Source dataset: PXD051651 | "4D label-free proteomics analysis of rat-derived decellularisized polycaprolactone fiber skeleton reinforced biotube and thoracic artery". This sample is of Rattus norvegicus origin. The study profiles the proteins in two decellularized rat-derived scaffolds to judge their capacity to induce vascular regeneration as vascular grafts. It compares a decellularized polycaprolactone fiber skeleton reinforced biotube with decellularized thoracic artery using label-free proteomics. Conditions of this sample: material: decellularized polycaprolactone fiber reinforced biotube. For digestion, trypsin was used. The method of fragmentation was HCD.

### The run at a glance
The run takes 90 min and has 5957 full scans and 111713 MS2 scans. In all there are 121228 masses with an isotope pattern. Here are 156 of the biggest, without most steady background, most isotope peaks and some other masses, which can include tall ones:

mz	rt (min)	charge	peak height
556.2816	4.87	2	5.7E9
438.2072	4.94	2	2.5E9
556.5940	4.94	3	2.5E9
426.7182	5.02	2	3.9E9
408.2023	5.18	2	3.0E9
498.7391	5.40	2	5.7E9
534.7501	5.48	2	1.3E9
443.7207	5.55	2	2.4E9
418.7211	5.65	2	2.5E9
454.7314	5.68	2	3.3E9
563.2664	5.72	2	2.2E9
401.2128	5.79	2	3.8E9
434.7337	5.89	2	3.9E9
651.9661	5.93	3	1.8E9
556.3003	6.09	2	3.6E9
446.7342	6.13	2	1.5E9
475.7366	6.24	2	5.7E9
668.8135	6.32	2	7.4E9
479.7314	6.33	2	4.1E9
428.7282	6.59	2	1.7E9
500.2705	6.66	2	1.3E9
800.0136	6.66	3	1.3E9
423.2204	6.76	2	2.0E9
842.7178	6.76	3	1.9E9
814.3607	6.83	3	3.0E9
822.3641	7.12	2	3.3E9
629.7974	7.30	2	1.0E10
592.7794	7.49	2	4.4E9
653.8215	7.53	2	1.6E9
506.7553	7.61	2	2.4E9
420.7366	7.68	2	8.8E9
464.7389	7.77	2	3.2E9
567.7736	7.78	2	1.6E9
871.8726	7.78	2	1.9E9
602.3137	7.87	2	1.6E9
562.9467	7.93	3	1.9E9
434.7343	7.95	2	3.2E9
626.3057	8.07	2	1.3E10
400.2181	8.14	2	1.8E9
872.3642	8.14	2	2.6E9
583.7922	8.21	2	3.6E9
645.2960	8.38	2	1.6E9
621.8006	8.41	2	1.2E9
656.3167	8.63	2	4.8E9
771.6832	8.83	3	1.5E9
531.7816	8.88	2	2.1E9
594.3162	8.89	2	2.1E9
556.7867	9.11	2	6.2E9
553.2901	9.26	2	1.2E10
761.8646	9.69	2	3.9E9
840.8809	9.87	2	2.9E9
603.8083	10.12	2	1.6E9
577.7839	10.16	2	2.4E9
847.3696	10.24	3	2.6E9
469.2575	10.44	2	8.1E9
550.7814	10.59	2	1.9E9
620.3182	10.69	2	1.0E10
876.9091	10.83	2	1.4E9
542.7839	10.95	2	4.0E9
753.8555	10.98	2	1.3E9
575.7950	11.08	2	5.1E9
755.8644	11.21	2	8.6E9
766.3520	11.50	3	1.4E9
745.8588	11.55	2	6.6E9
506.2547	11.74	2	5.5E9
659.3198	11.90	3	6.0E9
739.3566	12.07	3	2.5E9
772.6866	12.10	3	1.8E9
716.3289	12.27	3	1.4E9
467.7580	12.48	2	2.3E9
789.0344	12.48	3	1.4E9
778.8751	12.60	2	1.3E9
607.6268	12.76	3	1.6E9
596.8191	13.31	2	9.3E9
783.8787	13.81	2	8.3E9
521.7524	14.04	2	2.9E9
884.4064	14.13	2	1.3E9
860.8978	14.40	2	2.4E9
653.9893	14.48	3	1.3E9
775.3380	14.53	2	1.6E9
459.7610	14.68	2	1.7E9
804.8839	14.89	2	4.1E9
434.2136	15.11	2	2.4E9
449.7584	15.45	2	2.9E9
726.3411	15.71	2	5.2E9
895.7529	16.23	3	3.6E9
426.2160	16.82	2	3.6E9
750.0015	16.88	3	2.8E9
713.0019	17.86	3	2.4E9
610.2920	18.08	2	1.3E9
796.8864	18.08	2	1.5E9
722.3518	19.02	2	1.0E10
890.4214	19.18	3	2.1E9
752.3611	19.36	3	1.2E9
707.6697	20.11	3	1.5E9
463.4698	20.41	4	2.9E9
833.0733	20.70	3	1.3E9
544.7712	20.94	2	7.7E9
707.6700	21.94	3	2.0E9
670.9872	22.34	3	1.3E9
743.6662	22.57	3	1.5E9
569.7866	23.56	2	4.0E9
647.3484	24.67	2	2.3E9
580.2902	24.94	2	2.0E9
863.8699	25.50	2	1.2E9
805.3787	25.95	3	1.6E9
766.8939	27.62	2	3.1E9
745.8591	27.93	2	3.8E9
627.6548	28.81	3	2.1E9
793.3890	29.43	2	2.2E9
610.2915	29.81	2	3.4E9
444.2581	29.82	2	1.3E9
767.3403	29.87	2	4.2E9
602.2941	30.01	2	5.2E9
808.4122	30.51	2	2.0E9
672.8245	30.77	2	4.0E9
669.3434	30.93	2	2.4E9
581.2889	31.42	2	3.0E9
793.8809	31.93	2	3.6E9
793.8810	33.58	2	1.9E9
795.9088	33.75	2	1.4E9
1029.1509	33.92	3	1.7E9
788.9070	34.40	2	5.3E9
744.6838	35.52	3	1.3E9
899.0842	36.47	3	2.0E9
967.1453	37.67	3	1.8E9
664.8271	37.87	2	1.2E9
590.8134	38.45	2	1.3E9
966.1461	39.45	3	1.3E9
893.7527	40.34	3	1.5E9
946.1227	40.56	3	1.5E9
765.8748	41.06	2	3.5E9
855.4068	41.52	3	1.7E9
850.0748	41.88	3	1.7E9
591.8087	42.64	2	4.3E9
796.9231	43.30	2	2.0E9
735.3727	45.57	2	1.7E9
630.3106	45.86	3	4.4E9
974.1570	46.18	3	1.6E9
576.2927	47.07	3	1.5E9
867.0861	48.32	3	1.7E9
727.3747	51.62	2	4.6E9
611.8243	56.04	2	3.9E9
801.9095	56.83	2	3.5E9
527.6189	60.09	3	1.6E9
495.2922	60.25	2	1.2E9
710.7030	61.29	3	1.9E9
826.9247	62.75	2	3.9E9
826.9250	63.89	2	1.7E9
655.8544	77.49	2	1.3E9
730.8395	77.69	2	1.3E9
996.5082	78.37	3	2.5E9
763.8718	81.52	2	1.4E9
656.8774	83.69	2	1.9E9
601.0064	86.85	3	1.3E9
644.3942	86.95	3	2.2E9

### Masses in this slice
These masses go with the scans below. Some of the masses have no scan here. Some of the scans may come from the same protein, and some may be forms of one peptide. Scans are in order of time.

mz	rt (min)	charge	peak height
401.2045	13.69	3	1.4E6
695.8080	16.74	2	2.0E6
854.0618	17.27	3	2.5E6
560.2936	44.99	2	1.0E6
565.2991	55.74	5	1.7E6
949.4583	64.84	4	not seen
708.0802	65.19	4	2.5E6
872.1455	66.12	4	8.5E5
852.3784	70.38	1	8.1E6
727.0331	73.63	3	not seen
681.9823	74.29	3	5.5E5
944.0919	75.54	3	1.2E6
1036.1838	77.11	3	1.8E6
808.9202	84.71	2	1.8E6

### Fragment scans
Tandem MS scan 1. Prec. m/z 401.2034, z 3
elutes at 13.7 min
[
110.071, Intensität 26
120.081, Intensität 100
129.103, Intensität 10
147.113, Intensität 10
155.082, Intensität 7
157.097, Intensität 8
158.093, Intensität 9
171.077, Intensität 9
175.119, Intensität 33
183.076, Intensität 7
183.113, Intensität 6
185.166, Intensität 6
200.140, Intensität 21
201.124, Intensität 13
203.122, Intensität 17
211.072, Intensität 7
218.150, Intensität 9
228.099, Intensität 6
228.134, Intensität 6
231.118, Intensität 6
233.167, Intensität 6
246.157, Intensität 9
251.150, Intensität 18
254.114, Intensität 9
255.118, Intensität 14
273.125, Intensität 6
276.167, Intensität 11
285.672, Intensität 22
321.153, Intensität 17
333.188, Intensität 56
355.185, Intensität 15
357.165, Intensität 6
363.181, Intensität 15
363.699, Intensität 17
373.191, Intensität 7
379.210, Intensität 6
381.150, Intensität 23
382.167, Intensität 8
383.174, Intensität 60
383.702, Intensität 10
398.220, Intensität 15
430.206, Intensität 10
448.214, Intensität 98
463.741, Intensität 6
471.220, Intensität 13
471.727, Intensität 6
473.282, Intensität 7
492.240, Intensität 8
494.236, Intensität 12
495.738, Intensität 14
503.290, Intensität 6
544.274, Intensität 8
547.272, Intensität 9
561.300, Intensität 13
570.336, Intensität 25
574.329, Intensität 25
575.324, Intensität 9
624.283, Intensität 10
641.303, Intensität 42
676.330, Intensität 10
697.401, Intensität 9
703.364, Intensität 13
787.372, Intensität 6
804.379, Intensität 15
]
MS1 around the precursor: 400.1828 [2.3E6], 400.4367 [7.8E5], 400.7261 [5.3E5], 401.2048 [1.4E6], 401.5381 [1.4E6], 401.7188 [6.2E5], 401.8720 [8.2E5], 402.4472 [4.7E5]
What each peak is: 120.081 is imm. F; 448.214 is y4; 333.188 is y3; 641.303 is b5; 175.119 is y1; 110.071 is imm. H; 381.150 is internal HQD; 251.150 is internal LH; 321.153 is b5++; 398.220 is b3; 804.379 is y7; 471.220 is y8++; 561.300 is y5; 494.236 is internal LHQD; 430.206 is y4-H2O; 624.283 is b5-NH3; 676.330 is y6; 246.157 is y2; 158.093 is y1-NH3; 544.274 is y5-NH3; 233.167 is a2; 379.210 is internal LHQ
Candidate sequences:
  FLHQDIDSAR 0.99
Protein: Cation-independent mannose-6-phosphate receptor (Igf2r, G3V824)

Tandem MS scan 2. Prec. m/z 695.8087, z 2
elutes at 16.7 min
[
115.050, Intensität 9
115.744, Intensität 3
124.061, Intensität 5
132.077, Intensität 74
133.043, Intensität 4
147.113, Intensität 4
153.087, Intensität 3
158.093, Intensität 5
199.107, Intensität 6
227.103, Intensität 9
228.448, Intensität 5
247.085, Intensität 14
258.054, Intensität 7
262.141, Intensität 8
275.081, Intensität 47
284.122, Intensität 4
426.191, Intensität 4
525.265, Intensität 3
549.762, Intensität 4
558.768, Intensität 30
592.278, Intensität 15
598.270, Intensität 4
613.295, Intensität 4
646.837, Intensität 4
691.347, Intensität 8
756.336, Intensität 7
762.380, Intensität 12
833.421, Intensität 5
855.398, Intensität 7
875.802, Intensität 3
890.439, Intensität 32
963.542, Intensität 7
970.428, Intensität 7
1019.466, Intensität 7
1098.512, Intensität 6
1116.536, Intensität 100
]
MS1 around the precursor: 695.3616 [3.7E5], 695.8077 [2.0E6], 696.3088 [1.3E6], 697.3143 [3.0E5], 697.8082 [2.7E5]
What each peak is: 1116.536 is y11; 275.081 is b2; 890.439 is y9; 558.768 is y11++; 592.278 is y5; 247.085 is a2; 762.380 is y7; 227.103 is internal PE; 262.141 is y2; 691.347 is y6; 258.054 is b2-NH3; 1098.512 is y11-H2O; 199.107 is internal PE-CO; 833.421 is y8; 147.113 is y1; 284.122 is internal PEG; 133.043 is imm. C(cam); 549.762 is y11-H2O++; 525.265 is internal PEGAAV
Candidate sequences:
  NC(cam)PEGAAVC(cam)AVDK 0.99
Protein: Cation-independent mannose-6-phosphate receptor (Igf2r, G3V824)

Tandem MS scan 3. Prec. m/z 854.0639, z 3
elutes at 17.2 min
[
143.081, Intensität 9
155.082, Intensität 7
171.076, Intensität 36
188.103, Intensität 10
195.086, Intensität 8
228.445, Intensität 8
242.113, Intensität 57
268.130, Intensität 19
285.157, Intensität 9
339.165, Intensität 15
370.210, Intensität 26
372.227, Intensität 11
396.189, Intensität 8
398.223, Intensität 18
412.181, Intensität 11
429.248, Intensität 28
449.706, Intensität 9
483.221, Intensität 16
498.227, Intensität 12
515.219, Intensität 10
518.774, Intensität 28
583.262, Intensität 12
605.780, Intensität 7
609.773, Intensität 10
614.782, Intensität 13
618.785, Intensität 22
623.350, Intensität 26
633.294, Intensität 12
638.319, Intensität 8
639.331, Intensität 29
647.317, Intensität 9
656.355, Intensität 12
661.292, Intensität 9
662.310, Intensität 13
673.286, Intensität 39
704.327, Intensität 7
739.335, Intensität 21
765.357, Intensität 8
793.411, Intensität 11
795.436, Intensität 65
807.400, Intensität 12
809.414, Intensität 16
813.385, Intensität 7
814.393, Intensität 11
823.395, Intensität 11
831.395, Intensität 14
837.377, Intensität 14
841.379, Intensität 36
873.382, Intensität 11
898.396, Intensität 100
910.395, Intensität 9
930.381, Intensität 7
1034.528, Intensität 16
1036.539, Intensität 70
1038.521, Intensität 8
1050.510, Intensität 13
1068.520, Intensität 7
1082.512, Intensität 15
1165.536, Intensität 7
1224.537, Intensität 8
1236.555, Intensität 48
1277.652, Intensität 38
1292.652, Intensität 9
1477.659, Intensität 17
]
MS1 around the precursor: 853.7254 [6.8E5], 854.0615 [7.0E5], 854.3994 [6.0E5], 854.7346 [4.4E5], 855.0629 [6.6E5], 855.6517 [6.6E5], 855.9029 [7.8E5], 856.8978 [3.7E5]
What each peak is: no ion series assigned
Candidate sequences: no confident match

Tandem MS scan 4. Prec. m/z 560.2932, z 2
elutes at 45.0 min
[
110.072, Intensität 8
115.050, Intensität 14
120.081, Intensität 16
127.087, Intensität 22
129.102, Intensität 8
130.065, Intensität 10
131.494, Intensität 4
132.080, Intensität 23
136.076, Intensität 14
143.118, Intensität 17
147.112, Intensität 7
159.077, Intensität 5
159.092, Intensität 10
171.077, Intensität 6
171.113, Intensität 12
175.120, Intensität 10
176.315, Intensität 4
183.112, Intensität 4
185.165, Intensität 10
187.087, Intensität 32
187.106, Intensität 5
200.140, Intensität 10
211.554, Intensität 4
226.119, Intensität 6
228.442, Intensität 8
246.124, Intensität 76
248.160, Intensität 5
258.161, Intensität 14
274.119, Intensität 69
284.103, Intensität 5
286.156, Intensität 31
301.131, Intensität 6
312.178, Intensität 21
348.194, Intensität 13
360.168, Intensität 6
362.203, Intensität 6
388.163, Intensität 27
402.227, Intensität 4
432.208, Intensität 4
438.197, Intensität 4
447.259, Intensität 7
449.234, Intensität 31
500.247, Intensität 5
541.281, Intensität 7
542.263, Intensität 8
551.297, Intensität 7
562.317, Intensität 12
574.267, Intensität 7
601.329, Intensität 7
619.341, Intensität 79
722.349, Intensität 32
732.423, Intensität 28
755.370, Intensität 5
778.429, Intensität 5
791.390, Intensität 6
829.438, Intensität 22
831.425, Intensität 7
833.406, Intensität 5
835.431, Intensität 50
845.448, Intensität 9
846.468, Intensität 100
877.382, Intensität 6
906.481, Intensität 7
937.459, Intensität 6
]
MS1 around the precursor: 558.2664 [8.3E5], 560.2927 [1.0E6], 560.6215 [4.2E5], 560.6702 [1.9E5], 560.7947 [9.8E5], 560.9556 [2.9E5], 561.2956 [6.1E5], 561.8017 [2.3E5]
What each peak is: 846.468 is y8; 619.341 is y6; 246.124 is a2; 274.119 is b2; 449.234 is y4; 732.423 is y7; 388.163 is b3; 829.438 is y8-NH3; 143.118 is internal LG-CO; 171.113 is internal LG; 562.317 is y5; 159.092 is imm. W; 129.102 is y1-H2O; 601.329 is y6-H2O; 147.112 is y1; 360.168 is a3; 301.131 is internal WN; 362.203 is y3; 248.160 is y2; 432.208 is y4-NH3
Candidate sequences:
  SWNLGLSNTK 0.99
Protein: Cation-independent mannose-6-phosphate receptor (Igf2r, G3V824)

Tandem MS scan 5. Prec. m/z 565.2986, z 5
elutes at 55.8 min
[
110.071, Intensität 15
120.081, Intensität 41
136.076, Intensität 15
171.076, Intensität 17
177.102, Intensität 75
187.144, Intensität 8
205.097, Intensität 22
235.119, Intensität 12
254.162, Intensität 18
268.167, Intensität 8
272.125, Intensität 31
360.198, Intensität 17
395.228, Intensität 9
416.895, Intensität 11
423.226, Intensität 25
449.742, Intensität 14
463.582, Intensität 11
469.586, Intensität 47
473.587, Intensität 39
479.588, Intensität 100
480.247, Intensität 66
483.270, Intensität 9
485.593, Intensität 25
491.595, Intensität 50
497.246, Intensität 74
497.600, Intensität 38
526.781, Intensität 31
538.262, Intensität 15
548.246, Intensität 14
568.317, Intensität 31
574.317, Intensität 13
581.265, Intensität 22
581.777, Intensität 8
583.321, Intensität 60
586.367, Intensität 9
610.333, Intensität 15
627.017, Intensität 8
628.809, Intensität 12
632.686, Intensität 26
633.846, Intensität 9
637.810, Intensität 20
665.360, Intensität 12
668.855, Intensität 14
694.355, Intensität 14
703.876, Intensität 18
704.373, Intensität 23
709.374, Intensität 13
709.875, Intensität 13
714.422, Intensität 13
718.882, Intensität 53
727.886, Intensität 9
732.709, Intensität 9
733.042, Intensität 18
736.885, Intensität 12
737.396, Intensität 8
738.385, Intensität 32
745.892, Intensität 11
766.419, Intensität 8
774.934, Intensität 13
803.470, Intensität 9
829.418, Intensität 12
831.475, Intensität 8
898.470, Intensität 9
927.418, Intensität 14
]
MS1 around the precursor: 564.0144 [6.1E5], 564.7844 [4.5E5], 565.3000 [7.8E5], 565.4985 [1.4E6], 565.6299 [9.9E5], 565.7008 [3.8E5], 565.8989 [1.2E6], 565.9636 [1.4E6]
What each peak is: 497.246 is b4; 583.321 is y10++; 738.385 is y20+++; 526.781 is y9++; 632.686 is y17+++; 581.265 is b10++; 637.810 is b11++; 254.162 is b2; 360.198 is y3; 610.333 is b5; 110.071 is imm. H; 668.855 is y12++; 927.418 is b8; 694.355 is b12++; 714.422 is y6; 774.934 is y14++; 709.875 is y13-NH3++; 709.374 is y19+++; 574.317 is y10-H2O++; 829.418 is b15++; 628.809 is b11-H2O++; 586.367 is y5; 483.270 is y8++; 831.475 is y15++; 766.419 is y14-NH3++
Candidate sequences:
  RPQDISDDPHLIVGNISNHQLIQGR 0.99
Protein: Calpain-6 (Capn6, O88501)

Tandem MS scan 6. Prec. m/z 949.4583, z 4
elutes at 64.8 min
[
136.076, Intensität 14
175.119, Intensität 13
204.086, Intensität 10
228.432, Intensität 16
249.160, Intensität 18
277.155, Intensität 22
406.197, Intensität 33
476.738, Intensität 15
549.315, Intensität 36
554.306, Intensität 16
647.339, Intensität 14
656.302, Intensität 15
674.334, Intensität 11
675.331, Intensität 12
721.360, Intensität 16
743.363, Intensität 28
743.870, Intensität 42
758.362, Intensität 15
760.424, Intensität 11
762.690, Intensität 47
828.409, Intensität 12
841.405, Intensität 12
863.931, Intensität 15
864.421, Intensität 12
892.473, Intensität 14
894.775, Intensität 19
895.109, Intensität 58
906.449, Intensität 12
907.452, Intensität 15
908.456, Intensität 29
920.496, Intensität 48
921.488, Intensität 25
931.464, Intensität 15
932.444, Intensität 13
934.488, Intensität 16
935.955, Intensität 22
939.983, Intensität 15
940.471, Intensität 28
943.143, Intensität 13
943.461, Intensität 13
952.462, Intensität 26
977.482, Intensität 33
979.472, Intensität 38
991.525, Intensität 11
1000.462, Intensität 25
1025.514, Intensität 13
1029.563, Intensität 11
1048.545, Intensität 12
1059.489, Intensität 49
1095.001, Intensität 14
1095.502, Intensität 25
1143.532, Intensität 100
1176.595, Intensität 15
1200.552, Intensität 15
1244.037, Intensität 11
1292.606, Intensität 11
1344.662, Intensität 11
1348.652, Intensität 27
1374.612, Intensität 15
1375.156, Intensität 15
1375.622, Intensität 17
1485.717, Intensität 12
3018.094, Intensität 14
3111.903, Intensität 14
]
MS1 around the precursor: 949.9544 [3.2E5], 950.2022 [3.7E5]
What each peak is: 1143.532 is y20++; 1059.489 is y18++; 762.690 is y20+++; 979.472 is y17++; 406.197 is b3; 1000.462 is y8; 1095.502 is y19++ M+1; 277.155 is b2; 935.955 is y16++; 249.160 is a2; 934.488 is b8; 1374.612 is y25++; 1200.552 is y21++; 758.362 is y12++; 907.452 is y15++; 1095.001 is y19++; 647.339 is b5; 136.076 is imm. Y; 175.119 is y1; 760.424 is b6; 674.334 is y5; 1029.563 is b9-H2O
Candidate sequences:
  LYEIQLSSISSSSNPAC(cam)SGANIC(cam)QVKPNDQHFSR 0.90
Protein: Cation-independent mannose-6-phosphate receptor (Igf2r, G3V824)

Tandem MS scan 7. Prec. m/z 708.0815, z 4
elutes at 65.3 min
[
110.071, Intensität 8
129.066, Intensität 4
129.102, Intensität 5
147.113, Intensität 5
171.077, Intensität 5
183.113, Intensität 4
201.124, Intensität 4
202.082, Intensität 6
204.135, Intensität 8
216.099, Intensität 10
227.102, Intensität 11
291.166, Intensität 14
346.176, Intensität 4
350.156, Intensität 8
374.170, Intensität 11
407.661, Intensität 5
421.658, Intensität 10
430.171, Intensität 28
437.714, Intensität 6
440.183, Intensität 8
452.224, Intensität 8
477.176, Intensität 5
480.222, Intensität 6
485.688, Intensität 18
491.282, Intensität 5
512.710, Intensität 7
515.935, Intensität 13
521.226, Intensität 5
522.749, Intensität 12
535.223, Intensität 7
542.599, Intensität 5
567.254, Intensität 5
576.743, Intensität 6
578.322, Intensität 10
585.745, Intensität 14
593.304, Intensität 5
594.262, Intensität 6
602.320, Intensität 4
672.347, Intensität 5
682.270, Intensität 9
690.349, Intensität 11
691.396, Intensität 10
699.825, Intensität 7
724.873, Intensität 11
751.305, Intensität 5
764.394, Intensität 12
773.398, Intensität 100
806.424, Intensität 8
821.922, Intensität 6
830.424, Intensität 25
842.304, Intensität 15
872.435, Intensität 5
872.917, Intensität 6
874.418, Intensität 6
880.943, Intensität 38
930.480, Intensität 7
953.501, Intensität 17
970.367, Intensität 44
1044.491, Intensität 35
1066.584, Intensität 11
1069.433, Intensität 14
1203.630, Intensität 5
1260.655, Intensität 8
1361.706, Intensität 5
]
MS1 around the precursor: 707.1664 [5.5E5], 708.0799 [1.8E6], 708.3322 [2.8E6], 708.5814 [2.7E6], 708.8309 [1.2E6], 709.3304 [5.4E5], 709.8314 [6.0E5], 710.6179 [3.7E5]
What each peak is: 773.398 is y15++; 970.367 is b8; 880.943 is y17++; 830.424 is y16++; 485.688 is b8++; 953.501 is y9; 842.304 is b7; 291.166 is y3; 1069.433 is b9; 585.745 is b10++; 515.935 is y15+++; 764.394 is y15-H2O++; 1066.584 is y10; 724.873 is y14++; 691.396 is y7; 216.099 is internal TN; 421.658 is b7++; 1260.655 is y12; 452.224 is b4; 204.135 is y2; 110.071 is imm. H; 806.424 is y8; 930.480 is y18++; 535.223 is b9++; 576.743 is b10-H2O++; 202.082 is b2; 480.222 is internal NIHD; 593.304 is internal PSTGHL; 129.102 is y1-H2O; 672.347 is y13-H2O++; 147.113 is y1; 872.435 is y17-NH3++; 1203.630 is y11; 477.176 is b8-NH3++; 567.254 is b5; 1361.706 is y13; 491.282 is y5; 602.320 is y11++; 201.124 is internal VT; 183.113 is internal VT-H2O
Candidate sequences:
  SNIHDDC(cam)QVTNPSTGHLFDLSSLSGK 0.99
Protein: Cation-independent mannose-6-phosphate receptor (Igf2r, G3V824)

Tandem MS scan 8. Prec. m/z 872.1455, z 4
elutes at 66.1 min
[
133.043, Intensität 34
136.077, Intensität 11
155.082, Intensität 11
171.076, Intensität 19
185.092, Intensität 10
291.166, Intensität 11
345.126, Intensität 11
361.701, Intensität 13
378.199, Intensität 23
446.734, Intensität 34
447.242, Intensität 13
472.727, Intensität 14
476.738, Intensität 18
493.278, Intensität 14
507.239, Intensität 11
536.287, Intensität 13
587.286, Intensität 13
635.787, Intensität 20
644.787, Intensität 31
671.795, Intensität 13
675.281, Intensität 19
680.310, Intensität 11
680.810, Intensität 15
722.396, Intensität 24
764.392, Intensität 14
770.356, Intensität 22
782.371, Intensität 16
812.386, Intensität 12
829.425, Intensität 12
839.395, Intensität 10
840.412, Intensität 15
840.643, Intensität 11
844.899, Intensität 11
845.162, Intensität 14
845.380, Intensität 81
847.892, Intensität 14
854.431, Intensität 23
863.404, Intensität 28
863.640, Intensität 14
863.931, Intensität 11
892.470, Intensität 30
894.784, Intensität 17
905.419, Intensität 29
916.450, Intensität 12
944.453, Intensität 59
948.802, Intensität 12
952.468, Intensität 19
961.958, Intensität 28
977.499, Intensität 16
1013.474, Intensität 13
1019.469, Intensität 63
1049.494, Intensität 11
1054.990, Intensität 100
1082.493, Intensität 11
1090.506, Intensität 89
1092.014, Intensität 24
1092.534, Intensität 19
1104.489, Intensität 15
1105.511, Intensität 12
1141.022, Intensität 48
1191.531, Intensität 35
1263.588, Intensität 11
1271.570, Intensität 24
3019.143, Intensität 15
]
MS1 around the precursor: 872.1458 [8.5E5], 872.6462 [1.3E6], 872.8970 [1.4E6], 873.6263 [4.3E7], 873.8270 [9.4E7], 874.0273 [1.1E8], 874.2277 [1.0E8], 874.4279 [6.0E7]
What each peak is: 1054.990 is y20++; 1090.506 is y21++; 845.380 is b8; 1019.469 is y19++; 944.453 is b9; 1141.022 is y22++; 1191.531 is y23++; 133.043 is imm. C(cam); 644.787 is b12-H2O++; 905.419 is y17++; 961.958 is y18++; 1271.570 is y24++; 378.199 is y4; 770.356 is b7-H2O; 1092.534 is y11; 675.281 is b6; 977.499 is y10; 1104.489 is b10; 680.810 is b13-H2O++ M+1; 764.392 is y7; 472.727 is b9++; 847.892 is y16++; 916.450 is a9; 680.310 is b13-H2O++; 291.166 is y3; 136.077 is imm. Y; 839.395 is y16-NH3++
Candidate sequences:
  DAHTYSIGVC(cam)TTAADLDQEGC(cam)KDGGVC(cam)LLSGSK 0.99
Protein: Cation-independent mannose-6-phosphate receptor (Igf2r, G3V824)

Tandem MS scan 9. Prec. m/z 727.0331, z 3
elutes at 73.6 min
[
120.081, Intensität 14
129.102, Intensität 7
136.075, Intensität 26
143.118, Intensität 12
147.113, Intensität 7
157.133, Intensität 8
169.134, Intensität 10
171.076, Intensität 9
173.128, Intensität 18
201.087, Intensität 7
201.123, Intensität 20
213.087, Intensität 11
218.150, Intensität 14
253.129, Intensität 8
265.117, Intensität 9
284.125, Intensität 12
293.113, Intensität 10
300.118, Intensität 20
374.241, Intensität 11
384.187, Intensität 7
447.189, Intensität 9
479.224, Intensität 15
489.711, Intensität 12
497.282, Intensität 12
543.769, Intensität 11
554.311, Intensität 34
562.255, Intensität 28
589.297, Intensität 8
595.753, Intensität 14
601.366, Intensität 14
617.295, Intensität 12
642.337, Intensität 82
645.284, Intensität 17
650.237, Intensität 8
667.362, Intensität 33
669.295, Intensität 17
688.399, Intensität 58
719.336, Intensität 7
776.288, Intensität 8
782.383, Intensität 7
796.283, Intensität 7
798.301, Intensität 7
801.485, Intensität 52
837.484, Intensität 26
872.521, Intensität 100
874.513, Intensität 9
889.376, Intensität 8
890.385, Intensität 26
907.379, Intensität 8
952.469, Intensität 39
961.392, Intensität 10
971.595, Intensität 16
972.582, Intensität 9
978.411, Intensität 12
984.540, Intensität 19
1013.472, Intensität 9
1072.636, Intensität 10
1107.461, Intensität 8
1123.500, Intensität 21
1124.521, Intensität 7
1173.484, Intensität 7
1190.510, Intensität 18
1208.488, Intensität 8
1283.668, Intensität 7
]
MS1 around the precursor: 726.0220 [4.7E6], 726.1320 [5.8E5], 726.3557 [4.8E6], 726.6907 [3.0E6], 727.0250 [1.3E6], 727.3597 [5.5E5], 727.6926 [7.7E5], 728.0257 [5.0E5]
What each peak is: 872.521 is y9; 688.399 is y7; 801.485 is y8; 136.075 is imm. Y; 201.123 is y2-NH3; 971.595 is y10; 601.366 is y6; 218.150 is y2; 978.411 is b9; 374.241 is y4; 961.392 is b9-NH3; 1072.636 is y11; 293.113 is b2; 265.117 is a2; 1107.461 is b10; 907.379 is b8; 889.376 is b8-H2O; 776.288 is b7-H2O; 650.237 is b5; 147.113 is y1; 201.087 is internal AE; 129.102 is y1-H2O
Candidate sequences:
  YENNEGSLAETVAISNLGVAK 0.99
Protein: Cation-independent mannose-6-phosphate receptor (Igf2r, G3V824)

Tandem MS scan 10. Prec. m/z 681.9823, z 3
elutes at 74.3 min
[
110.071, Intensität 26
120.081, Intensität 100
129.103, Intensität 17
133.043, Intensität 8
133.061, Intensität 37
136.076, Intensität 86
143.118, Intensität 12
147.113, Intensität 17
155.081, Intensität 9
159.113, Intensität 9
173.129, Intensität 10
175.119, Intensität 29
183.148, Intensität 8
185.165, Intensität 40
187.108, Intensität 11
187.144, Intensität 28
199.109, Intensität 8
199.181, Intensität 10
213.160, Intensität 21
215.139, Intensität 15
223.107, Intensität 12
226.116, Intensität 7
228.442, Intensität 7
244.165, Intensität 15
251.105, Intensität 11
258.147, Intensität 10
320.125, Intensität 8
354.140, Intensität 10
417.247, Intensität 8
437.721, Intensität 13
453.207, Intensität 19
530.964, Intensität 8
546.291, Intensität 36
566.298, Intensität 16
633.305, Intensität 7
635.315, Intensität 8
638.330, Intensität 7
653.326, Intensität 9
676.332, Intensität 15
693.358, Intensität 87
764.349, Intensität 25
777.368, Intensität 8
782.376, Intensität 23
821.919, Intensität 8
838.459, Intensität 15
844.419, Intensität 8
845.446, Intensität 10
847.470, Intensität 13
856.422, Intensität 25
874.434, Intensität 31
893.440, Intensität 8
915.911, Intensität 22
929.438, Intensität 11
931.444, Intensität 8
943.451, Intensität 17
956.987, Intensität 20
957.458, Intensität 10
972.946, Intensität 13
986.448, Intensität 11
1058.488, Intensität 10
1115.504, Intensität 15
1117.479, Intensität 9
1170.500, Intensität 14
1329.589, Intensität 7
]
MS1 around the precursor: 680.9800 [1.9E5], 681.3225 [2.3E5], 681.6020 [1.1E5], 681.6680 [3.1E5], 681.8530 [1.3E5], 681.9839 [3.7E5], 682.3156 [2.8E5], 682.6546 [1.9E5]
What each peak is: 120.081 is imm. F; 693.358 is y5; 136.076 is imm. Y; 185.165 is internal VL-CO; 546.291 is y4; 175.119 is y1; 110.071 is imm. H; 764.349 is b7-H2O; 856.422 is y6; 782.376 is b7; 213.160 is internal VL; 453.207 is b4; 943.451 is y7; 566.298 is b5; 676.332 is y5-NH3; 1115.504 is y9; 1170.500 is b11-H2O; 223.107 is internal SY-CO; 929.438 is b8; 986.448 is b9; 251.105 is internal SY; 354.140 is b3; 1058.488 is y8; 653.326 is b6; 635.315 is b6-H2O; 320.125 is internal FGD; 417.247 is y3
Candidate sequences:
  SEHVLSEFGDSYFEELR 0.99
Protein: Rho guanine nucleotide exchange factor 25 (Arhgef25, Q6P720)

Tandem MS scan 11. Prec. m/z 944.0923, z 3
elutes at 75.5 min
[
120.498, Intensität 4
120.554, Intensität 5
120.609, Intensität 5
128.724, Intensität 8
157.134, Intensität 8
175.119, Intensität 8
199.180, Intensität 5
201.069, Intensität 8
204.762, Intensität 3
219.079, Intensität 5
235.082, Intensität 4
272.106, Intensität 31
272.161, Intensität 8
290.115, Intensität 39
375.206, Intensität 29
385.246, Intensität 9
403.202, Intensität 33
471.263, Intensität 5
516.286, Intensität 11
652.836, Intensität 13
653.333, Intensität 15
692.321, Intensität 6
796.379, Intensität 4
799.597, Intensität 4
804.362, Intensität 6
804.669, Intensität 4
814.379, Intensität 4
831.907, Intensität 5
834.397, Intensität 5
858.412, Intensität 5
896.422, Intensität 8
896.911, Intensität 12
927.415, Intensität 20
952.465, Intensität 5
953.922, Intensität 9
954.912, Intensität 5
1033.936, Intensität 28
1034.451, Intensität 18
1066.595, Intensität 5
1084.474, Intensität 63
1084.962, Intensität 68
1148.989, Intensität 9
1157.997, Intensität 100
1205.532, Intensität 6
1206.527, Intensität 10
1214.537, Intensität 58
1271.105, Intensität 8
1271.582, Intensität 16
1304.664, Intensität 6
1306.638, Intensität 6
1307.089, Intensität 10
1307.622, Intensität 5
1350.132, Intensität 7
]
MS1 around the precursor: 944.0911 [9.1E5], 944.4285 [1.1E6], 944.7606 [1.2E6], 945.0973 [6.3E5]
What each peak is: 1157.997 is y19++; 1084.474 is y18++; 1214.537 is y20++; 290.115 is b3; 403.202 is b4; 272.106 is b3-H2O; 375.206 is a4; 1033.936 is y17++; 653.333 is y11++ M+1; 652.836 is y11++; 516.286 is b5; 1206.527 is b21++; 1148.989 is y19-H2O++; 385.246 is internal SAII; 953.922 is y16++; 201.069 is b2-H2O; 896.422 is y15++; 1271.105 is y21++; 272.161 is internal SAI; 175.119 is y1; 1350.132 is y23++; 1205.532 is y20-H2O++; 1304.664 is y11; 219.079 is b2
Candidate sequences:
  MSAIIFTC(cam)DENEDIGRPEVFSEDR 0.99
Protein: Cation-independent mannose-6-phosphate receptor (Igf2r, G3V824)

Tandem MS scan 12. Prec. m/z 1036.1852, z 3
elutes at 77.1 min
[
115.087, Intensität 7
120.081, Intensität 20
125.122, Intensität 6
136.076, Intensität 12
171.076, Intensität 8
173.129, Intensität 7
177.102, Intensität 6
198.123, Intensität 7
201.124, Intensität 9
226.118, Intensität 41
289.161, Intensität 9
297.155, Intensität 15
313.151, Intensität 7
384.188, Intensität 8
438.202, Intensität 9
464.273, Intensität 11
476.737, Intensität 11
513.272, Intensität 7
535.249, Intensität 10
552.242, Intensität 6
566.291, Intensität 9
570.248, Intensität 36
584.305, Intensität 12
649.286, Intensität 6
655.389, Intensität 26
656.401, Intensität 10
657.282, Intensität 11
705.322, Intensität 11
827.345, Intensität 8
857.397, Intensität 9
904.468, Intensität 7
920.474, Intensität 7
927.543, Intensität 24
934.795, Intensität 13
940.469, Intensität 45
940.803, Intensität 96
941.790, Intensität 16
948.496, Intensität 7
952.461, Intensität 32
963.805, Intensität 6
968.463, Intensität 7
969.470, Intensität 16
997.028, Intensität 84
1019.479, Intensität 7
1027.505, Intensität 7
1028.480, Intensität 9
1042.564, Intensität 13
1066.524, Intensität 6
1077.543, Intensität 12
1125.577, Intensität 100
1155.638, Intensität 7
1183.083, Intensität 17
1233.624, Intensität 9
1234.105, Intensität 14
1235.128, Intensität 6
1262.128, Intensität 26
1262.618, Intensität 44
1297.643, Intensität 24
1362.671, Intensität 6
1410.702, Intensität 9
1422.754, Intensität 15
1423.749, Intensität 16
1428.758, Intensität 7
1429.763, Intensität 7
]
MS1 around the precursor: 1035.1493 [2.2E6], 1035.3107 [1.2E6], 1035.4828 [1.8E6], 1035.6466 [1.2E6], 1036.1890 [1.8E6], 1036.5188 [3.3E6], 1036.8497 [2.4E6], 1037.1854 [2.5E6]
What each peak is: 1125.577 is y21++; 940.803 is y27+++ M+1; 997.028 is y19++; 940.469 is y27+++; 655.389 is y6; 1262.128 is y24++; 1297.643 is y25++; 927.543 is y9; 1183.083 is y22++; 297.155 is internal PQA; 1042.564 is y10; 584.305 is b6; 464.273 is y9++; 201.124 is b2; 1233.624 is y23++; 566.291 is b6-H2O; 857.397 is b9; 384.188 is internal SPQA; 513.272 is b5; 173.129 is a2; 313.151 is internal SPQ; 948.496 is y18++; 1155.638 is y11; 1429.763 is y13 M+1; 1428.758 is y13
Candidate sequences:
  SLSPQAGTDPC(cam)PPEAAVC(cam)LLDGSKPVNLGR 0.90
Protein: Cation-independent mannose-6-phosphate receptor (Igf2r, G3V824)

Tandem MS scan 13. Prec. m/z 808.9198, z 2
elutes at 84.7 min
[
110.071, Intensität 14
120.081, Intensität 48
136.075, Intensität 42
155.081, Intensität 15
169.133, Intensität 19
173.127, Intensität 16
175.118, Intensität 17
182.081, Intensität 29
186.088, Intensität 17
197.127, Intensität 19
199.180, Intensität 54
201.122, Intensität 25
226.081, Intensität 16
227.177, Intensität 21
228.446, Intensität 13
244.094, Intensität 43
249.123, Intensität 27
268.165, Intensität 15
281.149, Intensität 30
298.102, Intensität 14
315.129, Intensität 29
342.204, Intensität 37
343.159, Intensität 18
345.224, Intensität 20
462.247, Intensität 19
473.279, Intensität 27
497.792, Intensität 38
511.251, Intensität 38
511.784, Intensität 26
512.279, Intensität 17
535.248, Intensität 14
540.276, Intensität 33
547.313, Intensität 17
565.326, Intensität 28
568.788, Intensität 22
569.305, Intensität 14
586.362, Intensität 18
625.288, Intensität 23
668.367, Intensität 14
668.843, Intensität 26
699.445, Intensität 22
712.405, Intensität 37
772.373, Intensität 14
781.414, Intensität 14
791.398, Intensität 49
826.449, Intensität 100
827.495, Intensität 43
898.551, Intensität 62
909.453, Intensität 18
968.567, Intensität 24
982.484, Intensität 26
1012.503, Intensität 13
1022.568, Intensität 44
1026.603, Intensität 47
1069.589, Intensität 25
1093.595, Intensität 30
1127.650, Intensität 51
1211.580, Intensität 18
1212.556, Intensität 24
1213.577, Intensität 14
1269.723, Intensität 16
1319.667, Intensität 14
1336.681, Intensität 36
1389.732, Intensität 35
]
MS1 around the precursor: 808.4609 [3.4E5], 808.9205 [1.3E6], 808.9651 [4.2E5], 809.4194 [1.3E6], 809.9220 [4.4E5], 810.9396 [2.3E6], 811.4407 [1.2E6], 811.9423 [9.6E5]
What each peak is: 826.449 is b8; 791.398 is y7; 120.081 is imm. F; 1022.568 is b10; 136.075 is imm. Y; 511.251 is internal PVANE; 712.405 is b7; 1336.681 is b13; 1093.595 is b11; 281.149 is y2; 315.129 is internal ANE; 182.081 is y1; 565.326 is b6; 201.122 is b2; 343.159 is internal NEV; 547.313 is b6-H2O; 173.127 is a2; 268.165 is internal PVA; 1319.667 is b13-NH3; 569.305 is internal PPIFN
Candidate sequences:
  VTGPPIFNPVANEVY 0.99
Protein: Cation-independent mannose-6-phosphate receptor (Igf2r, G3V824)

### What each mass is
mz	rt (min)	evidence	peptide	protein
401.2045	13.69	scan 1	FLHQDIDSAR	Igf2r
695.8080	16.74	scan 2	NC(cam)PEGAAVC(cam)AVDK	Igf2r
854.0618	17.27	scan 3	unlabelled	-
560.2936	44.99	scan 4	SWNLGLSNTK	Igf2r
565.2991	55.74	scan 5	RPQDISDDPHLIVGNISNHQLIQGR	Capn6
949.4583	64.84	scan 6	LYEIQLSSISSSSNPAC(cam)SGANIC(cam)QVKPNDQHFSR	Igf2r
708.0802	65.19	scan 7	SNIHDDC(cam)QVTNPSTGHLFDLSSLSGK	Igf2r
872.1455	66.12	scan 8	DAHTYSIGVC(cam)TTAADLDQEGC(cam)KDGGVC(cam)LLSGSK	Igf2r
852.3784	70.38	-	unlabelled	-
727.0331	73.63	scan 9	YENNEGSLAETVAISNLGVAK	Igf2r
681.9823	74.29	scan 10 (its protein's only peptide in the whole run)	SEHVLSEFGDSYFEELR	Arhgef25 (rests on one peptide)
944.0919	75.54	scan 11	MSAIIFTC(cam)DENEDIGRPEVFSEDR	Igf2r
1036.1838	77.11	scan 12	SLSPQAGTDPC(cam)PPEAAVC(cam)LLDGSKPVNLGR	Igf2r
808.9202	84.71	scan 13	VTGPPIFNPVANEVY	Igf2r

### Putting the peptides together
- Scans 1, 2, 4, 6, 7, 8, 9, 11, 12 and 13: 10 peptides of Cation-independent mannose-6-phosphate receptor (Igf2r, G3V824). These scans cover residues 523-535, 680-689, 826-846, 1044-1053, 1401-1430, 1501-1526, 1718-1732, 1821-1853, 1941-1964 and 2163-2196 of its 2481 residues.